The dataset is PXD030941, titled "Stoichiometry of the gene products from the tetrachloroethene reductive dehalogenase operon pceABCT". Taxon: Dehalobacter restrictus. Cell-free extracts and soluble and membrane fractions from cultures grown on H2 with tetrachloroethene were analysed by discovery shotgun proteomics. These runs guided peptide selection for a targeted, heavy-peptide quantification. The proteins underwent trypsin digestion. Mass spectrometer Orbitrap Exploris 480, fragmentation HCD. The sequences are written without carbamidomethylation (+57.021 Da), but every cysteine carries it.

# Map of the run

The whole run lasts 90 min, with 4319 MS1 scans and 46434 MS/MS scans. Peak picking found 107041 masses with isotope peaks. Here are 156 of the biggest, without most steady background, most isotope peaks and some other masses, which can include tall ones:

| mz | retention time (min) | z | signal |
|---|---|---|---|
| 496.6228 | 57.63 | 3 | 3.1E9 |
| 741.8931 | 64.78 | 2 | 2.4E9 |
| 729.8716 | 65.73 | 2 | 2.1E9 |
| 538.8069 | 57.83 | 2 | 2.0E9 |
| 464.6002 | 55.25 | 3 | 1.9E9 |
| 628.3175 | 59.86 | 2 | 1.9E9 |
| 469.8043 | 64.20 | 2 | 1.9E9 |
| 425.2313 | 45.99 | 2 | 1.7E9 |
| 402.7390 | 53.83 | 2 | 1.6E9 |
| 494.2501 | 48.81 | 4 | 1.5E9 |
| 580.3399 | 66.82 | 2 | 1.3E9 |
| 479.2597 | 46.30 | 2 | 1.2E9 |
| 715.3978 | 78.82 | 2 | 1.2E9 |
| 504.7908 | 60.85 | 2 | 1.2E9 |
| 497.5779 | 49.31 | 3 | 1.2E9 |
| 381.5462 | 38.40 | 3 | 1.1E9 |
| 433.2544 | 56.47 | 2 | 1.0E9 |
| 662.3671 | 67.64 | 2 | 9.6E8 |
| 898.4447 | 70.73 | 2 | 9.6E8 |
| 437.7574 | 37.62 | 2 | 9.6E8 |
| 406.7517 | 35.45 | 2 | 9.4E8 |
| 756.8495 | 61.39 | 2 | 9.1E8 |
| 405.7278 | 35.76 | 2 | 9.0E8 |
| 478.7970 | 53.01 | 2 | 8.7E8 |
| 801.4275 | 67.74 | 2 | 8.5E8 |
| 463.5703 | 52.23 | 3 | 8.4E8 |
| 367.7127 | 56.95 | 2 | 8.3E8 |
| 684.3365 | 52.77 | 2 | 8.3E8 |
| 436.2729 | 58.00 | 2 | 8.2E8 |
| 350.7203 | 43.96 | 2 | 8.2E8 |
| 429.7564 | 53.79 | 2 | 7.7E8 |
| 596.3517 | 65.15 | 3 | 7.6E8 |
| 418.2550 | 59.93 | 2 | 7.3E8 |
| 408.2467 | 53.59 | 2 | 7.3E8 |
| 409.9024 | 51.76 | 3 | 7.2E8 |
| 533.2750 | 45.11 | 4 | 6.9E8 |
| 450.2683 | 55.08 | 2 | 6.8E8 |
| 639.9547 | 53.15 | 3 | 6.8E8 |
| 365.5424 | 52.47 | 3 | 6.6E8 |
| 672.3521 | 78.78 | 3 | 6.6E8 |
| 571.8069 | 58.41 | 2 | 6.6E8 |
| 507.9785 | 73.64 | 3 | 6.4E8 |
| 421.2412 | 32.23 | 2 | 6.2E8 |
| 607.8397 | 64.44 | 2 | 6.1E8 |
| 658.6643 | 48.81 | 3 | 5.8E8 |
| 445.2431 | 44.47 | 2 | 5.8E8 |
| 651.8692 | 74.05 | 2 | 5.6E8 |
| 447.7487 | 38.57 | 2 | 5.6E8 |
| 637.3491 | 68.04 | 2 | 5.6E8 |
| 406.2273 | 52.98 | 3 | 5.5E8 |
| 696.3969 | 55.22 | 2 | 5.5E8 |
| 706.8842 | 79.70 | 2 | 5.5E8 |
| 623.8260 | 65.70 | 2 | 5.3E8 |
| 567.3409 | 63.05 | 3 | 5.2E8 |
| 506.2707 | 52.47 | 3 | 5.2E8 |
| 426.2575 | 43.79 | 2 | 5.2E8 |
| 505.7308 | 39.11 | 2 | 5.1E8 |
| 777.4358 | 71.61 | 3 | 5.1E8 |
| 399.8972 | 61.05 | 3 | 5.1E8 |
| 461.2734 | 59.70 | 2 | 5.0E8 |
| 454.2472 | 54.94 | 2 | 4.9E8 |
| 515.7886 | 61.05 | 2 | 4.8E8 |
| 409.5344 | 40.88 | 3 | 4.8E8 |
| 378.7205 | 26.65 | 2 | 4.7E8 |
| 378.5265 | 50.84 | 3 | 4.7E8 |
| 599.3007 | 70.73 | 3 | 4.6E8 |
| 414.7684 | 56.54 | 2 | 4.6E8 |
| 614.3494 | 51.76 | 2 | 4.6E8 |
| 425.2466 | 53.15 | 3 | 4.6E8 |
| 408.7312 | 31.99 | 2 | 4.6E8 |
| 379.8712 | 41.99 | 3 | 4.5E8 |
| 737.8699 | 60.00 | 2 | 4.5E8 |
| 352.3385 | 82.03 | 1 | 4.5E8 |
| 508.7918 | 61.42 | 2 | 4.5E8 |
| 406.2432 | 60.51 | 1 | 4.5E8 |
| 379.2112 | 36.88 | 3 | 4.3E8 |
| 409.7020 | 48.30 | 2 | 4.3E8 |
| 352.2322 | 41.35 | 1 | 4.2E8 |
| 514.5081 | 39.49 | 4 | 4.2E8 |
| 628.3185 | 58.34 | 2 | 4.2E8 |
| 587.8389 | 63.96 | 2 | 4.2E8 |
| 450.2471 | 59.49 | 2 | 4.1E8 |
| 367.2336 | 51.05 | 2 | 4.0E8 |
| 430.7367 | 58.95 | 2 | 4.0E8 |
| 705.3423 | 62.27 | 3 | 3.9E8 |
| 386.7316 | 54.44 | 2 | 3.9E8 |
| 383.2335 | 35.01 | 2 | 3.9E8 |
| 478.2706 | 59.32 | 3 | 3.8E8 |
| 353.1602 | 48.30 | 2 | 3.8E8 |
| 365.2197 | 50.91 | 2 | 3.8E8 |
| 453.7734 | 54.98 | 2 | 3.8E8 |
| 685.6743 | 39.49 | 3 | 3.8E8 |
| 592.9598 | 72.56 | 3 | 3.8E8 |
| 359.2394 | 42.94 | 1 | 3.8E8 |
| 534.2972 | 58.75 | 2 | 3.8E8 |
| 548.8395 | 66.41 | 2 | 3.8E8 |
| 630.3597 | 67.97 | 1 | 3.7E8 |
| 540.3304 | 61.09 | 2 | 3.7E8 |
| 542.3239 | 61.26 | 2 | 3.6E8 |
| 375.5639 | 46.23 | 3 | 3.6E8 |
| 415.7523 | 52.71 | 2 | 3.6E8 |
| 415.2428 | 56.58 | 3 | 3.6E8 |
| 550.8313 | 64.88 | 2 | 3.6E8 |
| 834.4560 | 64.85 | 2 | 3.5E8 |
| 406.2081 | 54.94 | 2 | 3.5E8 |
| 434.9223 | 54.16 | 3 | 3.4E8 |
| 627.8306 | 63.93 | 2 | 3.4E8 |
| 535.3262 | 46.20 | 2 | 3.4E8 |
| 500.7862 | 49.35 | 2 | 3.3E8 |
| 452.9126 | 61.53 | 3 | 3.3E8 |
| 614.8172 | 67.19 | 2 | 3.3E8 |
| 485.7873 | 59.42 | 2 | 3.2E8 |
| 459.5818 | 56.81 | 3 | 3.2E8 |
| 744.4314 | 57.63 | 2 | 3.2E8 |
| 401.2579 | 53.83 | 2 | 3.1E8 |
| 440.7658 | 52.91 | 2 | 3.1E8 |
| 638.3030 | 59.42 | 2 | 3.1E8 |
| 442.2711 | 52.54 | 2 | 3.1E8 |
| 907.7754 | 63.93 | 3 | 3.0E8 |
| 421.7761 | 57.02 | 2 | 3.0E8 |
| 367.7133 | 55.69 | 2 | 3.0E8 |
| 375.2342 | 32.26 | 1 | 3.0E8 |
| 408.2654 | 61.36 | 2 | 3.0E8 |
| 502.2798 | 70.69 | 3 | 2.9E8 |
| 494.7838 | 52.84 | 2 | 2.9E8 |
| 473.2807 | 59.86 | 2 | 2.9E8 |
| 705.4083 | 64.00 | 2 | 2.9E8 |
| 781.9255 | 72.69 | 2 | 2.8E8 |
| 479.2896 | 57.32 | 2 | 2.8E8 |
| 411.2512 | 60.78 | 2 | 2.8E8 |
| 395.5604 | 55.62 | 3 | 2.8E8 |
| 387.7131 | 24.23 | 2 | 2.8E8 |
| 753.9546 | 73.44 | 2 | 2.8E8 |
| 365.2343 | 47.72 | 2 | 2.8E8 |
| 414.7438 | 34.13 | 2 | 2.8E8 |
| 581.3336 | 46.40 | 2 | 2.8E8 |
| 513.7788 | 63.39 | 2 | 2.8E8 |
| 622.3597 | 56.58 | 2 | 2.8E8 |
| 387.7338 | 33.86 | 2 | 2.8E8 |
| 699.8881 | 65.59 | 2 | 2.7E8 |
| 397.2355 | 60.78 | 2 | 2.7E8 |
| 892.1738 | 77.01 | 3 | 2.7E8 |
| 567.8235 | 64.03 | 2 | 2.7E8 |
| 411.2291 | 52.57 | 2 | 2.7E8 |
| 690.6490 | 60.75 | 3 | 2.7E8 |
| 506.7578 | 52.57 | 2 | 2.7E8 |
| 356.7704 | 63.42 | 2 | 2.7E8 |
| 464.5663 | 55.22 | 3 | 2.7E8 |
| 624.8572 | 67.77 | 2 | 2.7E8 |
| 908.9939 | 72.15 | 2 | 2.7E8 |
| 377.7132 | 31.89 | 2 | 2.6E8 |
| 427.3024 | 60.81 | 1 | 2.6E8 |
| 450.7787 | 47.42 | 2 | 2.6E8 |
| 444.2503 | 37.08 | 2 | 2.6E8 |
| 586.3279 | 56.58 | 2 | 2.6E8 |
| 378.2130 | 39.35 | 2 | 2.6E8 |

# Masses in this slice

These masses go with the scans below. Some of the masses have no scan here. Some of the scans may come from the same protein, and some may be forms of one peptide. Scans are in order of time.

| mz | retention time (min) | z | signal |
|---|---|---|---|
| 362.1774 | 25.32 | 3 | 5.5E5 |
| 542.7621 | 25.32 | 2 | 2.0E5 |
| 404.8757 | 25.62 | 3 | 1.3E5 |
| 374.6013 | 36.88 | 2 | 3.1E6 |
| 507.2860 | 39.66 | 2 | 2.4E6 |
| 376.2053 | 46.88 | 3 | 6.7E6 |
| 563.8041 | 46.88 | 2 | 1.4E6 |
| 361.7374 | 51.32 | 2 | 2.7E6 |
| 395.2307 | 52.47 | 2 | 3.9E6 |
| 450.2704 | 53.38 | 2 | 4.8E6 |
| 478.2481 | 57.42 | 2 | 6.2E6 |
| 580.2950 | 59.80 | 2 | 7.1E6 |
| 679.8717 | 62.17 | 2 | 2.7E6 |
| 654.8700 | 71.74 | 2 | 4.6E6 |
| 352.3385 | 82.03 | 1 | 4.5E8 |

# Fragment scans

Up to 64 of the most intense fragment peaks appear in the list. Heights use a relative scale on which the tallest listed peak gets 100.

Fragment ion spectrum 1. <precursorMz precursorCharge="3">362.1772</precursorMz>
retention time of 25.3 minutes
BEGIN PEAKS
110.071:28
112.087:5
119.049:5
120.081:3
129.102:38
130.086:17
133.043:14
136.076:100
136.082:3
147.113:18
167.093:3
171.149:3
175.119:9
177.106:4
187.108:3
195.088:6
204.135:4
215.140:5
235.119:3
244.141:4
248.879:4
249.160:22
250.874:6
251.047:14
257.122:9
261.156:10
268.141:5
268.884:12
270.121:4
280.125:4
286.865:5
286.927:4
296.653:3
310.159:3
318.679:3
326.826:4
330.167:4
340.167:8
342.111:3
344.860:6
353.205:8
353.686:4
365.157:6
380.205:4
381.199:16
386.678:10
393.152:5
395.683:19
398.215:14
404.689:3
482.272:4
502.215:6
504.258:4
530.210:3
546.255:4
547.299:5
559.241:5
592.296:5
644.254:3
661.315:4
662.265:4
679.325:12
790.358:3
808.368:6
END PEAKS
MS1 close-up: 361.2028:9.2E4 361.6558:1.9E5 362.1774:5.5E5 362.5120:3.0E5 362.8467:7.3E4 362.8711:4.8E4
Peaks accounted for: 147.11 = y1 +K, 204.14 = y2 +G, 261.16 = y3 +G, 398.22 = y4 +H, 268.14 = y5^2 +H, 592.30 = y6 +G, 296.65 = y6^2, 679.33 = y7 +S, 340.17 = y7^2, 808.37 = y8 +E, 404.69 = y8^2, 129.10 = y1-H2O, 130.09 = y1-NH3, 187.11 = y2-NH3, 380.21 = y4-H2O, 661.32 = y7-H2O, 790.36 = y8-H2O, 395.68 = y8-H2O^2, 249.16 = a2, 167.09 = GH-CO internal, 195.09 = GH internal, 330.17 = IES internal, 110.07 = H immonium, 136.08 = Y immonium
Top candidate: YIESGHHGGK (0.99)

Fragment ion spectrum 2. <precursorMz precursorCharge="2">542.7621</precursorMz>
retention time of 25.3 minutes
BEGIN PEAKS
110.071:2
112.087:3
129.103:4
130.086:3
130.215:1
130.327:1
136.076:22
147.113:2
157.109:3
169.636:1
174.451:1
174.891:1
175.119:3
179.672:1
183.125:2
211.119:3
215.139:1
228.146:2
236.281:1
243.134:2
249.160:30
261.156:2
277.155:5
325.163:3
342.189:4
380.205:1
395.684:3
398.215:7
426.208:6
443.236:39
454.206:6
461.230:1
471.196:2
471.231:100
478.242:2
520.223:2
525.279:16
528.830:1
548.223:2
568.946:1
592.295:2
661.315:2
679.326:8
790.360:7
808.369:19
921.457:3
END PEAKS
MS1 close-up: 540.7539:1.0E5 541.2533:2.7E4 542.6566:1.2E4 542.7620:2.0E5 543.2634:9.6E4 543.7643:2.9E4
Same neutral mass as scan 1, at another charge and at about the same time. The peaks in common include that scan's y1, y3, y4, y6, y7 and y8.
Peaks accounted for: 147.11 = y1 +K, 261.16 = y3 +GG, 398.22 = y4 +H, 592.30 = y6 +GH, 679.33 = y7 +S, 808.37 = y8 +E, 921.46 = y9 +I, 461.23 = y9^2, 277.16 = b2 +YI, 129.10 = y1-H2O, 130.09 = y1-NH3, 380.21 = y4-H2O, 661.32 = y7-H2O, 790.36 = y8-H2O, 395.68 = y8-H2O^2, 249.16 = a2, 110.07 = H immonium, 136.08 = Y immonium
Top candidate: YIESGHHGGK (0.99)

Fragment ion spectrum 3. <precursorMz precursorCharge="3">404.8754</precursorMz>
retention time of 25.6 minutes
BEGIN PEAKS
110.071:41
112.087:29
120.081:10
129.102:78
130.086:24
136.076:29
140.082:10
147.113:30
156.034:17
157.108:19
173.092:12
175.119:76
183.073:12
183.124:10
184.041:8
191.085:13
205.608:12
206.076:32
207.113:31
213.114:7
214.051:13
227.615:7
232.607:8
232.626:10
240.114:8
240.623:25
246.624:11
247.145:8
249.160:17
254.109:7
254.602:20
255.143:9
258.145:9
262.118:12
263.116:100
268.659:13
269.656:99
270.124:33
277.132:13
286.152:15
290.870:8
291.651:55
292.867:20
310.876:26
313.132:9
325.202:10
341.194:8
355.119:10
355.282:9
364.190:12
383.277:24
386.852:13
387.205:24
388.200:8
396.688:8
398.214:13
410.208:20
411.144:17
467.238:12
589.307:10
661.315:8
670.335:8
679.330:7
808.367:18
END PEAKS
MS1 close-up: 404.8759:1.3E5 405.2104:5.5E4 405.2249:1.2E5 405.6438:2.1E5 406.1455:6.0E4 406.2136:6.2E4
Relative to scan 1, the neutral mass is about 128.09 Da heavier. Recurring here: scan 1's y1, y4, y7 and y8.
Peaks accounted for: 147.11 = y1 +K, 398.21 = y4 +HGG, 679.33 = y7 +SGH, 808.37 = y8 +E, 129.10 = y1-H2O, 130.09 = y1-NH3, 661.32 = b6-NH3, 110.07 = H immonium, 136.08 = Y immonium
Top candidate: KYIESGHHGGK (0.80)

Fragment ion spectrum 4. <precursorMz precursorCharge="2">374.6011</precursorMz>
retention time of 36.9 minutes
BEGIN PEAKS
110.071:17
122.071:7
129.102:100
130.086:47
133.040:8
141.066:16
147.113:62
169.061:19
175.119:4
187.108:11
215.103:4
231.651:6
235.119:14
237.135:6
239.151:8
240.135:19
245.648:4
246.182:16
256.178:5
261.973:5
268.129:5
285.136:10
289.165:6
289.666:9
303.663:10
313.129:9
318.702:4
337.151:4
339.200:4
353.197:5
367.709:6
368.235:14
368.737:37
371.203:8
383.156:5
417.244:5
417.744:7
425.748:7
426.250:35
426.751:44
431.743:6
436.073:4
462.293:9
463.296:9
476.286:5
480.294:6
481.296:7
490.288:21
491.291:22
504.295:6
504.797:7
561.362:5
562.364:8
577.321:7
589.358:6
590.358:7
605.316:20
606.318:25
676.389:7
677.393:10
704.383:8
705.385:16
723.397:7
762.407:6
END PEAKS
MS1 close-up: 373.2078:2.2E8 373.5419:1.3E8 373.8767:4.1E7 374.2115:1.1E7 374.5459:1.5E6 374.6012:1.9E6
Peaks accounted for: none made
Top candidate: unknown

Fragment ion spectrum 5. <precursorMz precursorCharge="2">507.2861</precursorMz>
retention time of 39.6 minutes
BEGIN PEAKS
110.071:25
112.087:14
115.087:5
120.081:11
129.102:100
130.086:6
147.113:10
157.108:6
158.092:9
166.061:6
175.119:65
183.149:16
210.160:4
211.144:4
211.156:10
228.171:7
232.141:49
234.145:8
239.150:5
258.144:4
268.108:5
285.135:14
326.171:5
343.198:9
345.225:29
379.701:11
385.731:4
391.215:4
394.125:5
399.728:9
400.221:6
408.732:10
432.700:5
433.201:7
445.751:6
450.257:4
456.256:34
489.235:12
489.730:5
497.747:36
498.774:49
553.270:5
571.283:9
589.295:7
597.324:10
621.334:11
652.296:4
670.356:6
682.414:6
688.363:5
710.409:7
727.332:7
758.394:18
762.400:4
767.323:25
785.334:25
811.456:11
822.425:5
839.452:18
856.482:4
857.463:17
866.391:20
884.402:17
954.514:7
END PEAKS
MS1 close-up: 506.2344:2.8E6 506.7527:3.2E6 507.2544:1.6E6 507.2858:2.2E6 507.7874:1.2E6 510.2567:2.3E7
Peaks accounted for: 175.12 = y1 +R, 621.33 = y5, 758.39 = y6 +H, 379.70 = y6^2, 857.46 = y7 +V, 450.26 = b4, 597.32 = b5 +F, 710.41 = b6 +L, 839.45 = b7 +E, 157.11 = y1-H2O, 158.09 = y1-NH3, 400.22 = y3-NH3, 239.15 = b2-NH3, 822.43 = b7-NH3, 682.41 = a6, 811.46 = a7, 498.77 = prec-NH3^2, 110.07 = H immonium, 112.09 = R-NH3 immonium, 120.08 = F immonium
Top candidate: RVHGFLER (0.99)

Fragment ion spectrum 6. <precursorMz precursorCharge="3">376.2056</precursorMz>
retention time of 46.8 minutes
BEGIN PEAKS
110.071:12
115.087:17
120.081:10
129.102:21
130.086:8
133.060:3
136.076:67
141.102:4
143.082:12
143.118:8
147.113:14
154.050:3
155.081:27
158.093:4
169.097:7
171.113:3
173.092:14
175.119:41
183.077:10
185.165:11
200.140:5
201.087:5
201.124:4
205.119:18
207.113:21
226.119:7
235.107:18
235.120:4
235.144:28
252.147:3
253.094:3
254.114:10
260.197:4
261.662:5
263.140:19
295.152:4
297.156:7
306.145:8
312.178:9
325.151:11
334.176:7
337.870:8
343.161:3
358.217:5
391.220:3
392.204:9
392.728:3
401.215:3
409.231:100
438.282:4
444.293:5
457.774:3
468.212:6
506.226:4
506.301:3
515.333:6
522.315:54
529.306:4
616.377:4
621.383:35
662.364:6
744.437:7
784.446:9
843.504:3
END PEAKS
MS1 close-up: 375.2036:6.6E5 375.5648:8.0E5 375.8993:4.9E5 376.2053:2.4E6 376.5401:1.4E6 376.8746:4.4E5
Peaks accounted for: 175.12 = y1 +R, 312.18 = y2 +H, 409.23 = y3 +P, 205.12 = y3^2, 522.32 = y4 +L, 261.66 = y4^2, 621.38 = y5 +V, 784.45 = y6 +Y, 392.73 = y6^2, 201.09 = b2 +EA, 343.16 = b4 +AA, 506.23 = b5 +Y, 158.09 = y1-NH3, 295.15 = y2-NH3, 391.22 = y3-H2O, 392.20 = y3-NH3, 183.08 = b2-H2O, 254.11 = b3-H2O, 325.15 = b4-H2O, 173.09 = a2, 115.09 = AA-CO internal, 143.08 = AA internal, 207.11 = AY-CO internal, 235.11 = AY internal, 235.12 = PH internal, 235.14 = YV-CO internal, 263.14 = YV internal, 306.15 = AAY internal, 334.18 = AYV internal, 110.07 = H immonium, 136.08 = Y immonium
Top candidate: EAAAYVLPHR (0.99)

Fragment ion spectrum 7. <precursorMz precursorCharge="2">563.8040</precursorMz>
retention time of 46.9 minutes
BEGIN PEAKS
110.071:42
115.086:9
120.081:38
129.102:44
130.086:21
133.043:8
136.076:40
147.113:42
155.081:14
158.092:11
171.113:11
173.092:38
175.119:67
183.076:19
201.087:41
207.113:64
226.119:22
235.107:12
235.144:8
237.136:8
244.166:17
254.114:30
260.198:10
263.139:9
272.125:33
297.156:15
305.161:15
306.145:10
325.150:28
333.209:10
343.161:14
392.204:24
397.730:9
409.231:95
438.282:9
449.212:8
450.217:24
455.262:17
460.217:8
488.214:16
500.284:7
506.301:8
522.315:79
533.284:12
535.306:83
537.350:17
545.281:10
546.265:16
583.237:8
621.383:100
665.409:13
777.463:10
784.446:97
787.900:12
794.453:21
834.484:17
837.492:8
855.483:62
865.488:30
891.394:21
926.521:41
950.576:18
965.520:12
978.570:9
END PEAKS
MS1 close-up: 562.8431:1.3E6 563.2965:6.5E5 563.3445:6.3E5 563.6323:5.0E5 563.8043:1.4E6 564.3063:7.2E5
The same neutral mass as scan 6, at another charge and at about the same time. The peaks in common include that scan's b2, b4, y1, y3, y4, y5 and y6.
Peaks accounted for: 175.12 = y1 +R, 409.23 = y3 +PH, 522.32 = y4 +L, 621.38 = y5 +V, 784.45 = y6 +Y, 855.48 = y7 +A, 926.52 = y8 +A, 201.09 = b2 +EA, 272.13 = b3 +A, 343.16 = b4 +A, 158.09 = y1-NH3, 392.20 = y3-NH3, 183.08 = b2-H2O, 254.11 = b3-H2O, 325.15 = b4-H2O, 488.21 = b5-H2O, 173.09 = a2, 207.11 = AY-CO internal, 235.11 = AY internal, 235.14 = YV-CO internal, 263.14 = YV internal, 306.15 = AAY internal, 110.07 = H immonium, 136.08 = Y immonium
Top candidate: EAAAYVLPHR (0.99)

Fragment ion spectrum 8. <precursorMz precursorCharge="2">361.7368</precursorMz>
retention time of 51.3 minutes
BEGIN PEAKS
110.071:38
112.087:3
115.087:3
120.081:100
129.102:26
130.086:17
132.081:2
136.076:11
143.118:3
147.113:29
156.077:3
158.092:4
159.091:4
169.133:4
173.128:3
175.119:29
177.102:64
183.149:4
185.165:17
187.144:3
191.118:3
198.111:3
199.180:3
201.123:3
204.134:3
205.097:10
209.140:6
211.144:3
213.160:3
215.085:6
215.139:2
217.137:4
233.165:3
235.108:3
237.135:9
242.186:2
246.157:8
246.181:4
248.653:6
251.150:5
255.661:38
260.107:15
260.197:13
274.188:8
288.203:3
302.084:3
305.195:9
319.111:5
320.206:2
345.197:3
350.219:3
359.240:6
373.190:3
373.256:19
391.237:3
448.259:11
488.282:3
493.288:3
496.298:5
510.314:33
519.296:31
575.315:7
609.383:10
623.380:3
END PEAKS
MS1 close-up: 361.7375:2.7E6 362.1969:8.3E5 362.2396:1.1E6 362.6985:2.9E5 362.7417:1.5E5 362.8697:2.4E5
Peaks accounted for: none made
Top candidate: unidentified

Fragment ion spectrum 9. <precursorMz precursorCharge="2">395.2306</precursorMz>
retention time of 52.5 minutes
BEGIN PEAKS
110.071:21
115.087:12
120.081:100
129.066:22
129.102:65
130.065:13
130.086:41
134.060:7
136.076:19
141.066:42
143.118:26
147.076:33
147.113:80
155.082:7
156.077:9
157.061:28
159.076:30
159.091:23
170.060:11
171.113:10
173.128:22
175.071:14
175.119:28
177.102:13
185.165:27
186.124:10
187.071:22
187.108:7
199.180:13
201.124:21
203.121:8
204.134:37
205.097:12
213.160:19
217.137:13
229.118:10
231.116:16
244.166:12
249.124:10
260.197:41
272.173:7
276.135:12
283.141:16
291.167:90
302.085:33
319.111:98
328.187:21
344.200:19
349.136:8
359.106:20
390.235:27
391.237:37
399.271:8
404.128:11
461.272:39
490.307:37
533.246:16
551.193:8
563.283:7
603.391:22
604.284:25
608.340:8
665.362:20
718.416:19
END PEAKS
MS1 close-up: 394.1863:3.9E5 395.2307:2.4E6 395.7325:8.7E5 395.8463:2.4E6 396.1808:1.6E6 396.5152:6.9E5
Peaks accounted for: 147.11 = y1 +K, 260.20 = y2 +I, 391.24 = y3 +M, 490.31 = y4 +V, 603.39 = y5 +I, 718.42 = y6 +D, 187.07 = b2 +AD, 129.10 = y1-H2O, 130.09 = y1-NH3, 159.08 = a2, 328.19 = DIV internal, 344.20 = IVM internal
Top candidate: ADIVMIK (0.95)

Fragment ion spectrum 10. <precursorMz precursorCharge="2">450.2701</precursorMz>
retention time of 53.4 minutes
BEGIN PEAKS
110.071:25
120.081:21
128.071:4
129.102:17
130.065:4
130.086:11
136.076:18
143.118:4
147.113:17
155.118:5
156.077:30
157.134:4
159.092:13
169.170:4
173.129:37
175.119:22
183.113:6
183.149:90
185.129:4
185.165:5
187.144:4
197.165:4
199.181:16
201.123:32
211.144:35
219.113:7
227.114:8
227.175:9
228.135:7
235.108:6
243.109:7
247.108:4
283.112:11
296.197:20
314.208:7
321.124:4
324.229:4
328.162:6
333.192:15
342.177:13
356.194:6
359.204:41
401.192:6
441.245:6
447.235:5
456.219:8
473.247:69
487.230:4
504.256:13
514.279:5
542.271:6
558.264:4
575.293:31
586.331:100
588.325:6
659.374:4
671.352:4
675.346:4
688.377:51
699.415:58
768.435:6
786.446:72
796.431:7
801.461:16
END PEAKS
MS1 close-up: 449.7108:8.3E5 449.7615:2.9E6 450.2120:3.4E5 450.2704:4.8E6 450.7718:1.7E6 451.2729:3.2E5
Peaks accounted for: 175.12 = y1 +R, 359.20 = y3 +PS, 473.25 = y4 +N, 586.33 = y5 +L, 699.42 = y6 +I, 786.45 = y7 +S, 201.12 = b2 +LS, 314.21 = b3 +I, 342.18 = y3-NH3, 456.22 = y4-NH3, 768.44 = y7-H2O, 183.11 = b2-H2O, 296.20 = b3-H2O, 173.13 = a2, 199.18 = IL-CO internal, 227.18 = IL internal, 228.14 = LN internal
Top candidate: LSILNPSR (0.98)

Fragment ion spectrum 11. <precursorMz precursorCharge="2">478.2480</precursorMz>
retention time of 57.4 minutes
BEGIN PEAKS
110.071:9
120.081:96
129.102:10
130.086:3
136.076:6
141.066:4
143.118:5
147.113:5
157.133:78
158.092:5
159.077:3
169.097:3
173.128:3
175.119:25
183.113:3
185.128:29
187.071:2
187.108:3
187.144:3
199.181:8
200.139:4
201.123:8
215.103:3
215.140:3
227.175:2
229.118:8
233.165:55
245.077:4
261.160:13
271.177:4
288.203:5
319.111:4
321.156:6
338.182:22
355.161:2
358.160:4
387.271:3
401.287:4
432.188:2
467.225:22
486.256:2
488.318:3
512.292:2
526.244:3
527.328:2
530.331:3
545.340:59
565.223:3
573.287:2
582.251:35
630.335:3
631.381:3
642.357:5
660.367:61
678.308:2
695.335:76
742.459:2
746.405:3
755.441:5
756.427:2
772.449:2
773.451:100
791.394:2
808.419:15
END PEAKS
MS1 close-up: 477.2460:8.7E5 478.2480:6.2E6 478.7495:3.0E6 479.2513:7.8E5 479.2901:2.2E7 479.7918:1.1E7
Peaks accounted for: 175.12 = y1 +R, 338.18 = y2 +Y, 467.23 = y3 +E, 582.25 = y4 +D, 695.34 = y5 +I, 808.42 = y6 +L, 261.16 = b2 +FL, 158.09 = y1-NH3, 321.16 = y2-NH3, 565.22 = y4-NH3, 678.31 = y5-NH3, 791.39 = y6-NH3, 233.17 = a2, 199.18 = LI-CO internal, 201.12 = ID-CO internal, 227.18 = LI internal, 229.12 = ID internal, 245.08 = DE internal, 358.16 = IDE internal, 120.08 = F immonium, 136.08 = Y immonium
Top candidate: FLIDEYR (0.98)
Likely co-fragmented peptide: SKIDEIDTELLR [z=3] - 288.20 = y2, 401.29 = y3, 530.33 = y4, 573.29 = b5, 631.38 = y5, 746.41 = y6

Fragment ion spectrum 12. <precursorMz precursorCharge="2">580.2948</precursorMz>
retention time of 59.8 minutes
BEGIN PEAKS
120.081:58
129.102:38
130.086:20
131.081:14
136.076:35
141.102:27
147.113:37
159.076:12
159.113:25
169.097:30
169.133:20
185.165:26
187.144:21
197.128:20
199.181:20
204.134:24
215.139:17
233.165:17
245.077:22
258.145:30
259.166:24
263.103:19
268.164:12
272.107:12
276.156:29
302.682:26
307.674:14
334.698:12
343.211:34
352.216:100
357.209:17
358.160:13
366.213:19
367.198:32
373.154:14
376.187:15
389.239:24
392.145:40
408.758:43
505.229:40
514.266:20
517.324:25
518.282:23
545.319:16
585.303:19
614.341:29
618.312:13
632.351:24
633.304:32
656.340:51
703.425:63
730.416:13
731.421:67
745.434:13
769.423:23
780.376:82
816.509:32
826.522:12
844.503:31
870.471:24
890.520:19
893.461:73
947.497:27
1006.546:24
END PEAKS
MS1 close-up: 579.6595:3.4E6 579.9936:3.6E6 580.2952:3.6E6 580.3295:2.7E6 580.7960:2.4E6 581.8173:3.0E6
Peaks accounted for: 147.11 = y1 +K, 204.13 = y2 +G, 367.20 = y3 +Y, 514.27 = y4 +F, 585.30 = y5 +A, 656.34 = y6 +A, 769.42 = y7 +I, 870.47 = y8 +T, 159.08 = b2 +AS, 129.10 = y1-H2O, 130.09 = y1-NH3, 272.11 = b3-H2O, 373.15 = b4-H2O, 131.08 = a2, 120.08 = F immonium, 136.08 = Y immonium
Top candidate: ASMTIAAFYGK (0.99)
Likely co-fragmented peptide: RKPYSVILFDEIEK [z=3] - 276.16 = y2, 389.24 = y3, 518.28 = y4, 545.32 = b4, 632.35 = b5, 731.42 = b6, 780.38 = y6, 844.50 = b7, 893.46 = y7, 1006.55 = y8

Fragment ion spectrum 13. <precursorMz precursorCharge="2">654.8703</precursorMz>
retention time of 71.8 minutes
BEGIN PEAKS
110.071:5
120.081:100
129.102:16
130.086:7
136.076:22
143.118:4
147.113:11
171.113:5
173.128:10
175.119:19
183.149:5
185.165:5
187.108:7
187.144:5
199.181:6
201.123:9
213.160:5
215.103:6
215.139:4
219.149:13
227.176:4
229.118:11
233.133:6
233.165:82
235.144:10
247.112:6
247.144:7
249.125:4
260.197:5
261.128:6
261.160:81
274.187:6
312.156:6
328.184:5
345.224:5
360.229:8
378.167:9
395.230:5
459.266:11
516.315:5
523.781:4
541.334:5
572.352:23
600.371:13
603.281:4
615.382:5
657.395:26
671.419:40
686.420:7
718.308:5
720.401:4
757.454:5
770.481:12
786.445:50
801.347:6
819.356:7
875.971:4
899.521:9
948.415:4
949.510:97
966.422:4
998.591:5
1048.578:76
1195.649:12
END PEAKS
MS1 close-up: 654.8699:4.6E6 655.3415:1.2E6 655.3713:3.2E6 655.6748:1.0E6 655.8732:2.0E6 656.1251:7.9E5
Peaks accounted for: 175.12 = y1 +R, 274.19 = y2 +V, 345.22 = y3 +A, 459.27 = y4 +N, 572.35 = y5 +L, 671.42 = y6 +V, 786.45 = y7 +D, 949.51 = y8 +Y, 1048.58 = y9 +V, 1195.65 = y10 +F, 261.16 = b2 +IF, 360.23 = b3 +V, 233.17 = a2, 143.12 = AV-CO internal, 171.11 = AV internal, 185.17 = VL-CO internal, 187.11 = DV-CO internal, 213.16 = VL internal, 215.10 = DV internal, 219.15 = FV-CO internal, 247.14 = FV internal, 328.18 = DVL internal, 378.17 = VYD internal, 120.08 = F immonium, 136.08 = Y immonium
Top candidate: IFVYDVLNAVR (0.99)
Likely co-fragmented peptide: M[Oxidation]LADGVDTFVELGPGSVLK [z=3] - 147.11 = y1, 260.20 = y2, 261.13 = b2, 600.37 = y6, 603.28 = b6, 657.40 = y7, 718.31 = b7, 770.48 = y8, 819.36 = b8, 899.52 = y9, 966.42 = b9, 998.59 = y10

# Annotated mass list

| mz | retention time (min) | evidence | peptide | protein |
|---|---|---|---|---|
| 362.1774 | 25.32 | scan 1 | YIESGHHGGK | hppA |
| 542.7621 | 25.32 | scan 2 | YIESGHHGGK | hppA |
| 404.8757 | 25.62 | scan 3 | KYIESGHHGGK (uncertain) | hppA, if the peptide is right |
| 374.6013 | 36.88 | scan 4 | unassigned | - |
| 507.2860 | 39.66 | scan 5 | RVHGFLER | - |
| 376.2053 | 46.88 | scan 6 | EAAAYVLPHR | Mg-protoporphyrin IX chelatase (A0A857DGW5) |
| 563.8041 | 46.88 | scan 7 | EAAAYVLPHR | Mg-protoporphyrin IX chelatase (A0A857DGW5) |
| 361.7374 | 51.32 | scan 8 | unassigned | - |
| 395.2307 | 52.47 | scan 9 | ADIVMIK | Mg-protoporphyrin IX chelatase (A0A857DGW5) |
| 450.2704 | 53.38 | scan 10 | LSILNPSR | ung |
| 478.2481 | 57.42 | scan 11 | FLIDEYR | ung |
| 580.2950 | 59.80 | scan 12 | ASMTIAAFYGK | Mg-protoporphyrin IX chelatase (A0A857DGW5) |
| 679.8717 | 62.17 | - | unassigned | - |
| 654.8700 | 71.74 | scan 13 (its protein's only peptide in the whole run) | IFVYDVLNAVR | P-II family nitrogen regulator (A0A857DGL5) (rests on one peptide) |
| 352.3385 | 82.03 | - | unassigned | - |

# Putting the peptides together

- Scans 6, 7, 9 and 12: 3 peptides of Mg-protoporphyrin IX chelatase (GQ588_01765, A0A857DGW5). These scans cover residues 284-301 and 311-320 of its 348 residues.
- Scans 10 and 11: 2 peptides of Uracil-DNA glycosylase (ung, A0A857DKF6). These scans cover residues 27-33 and 171-178 of its 237 residues.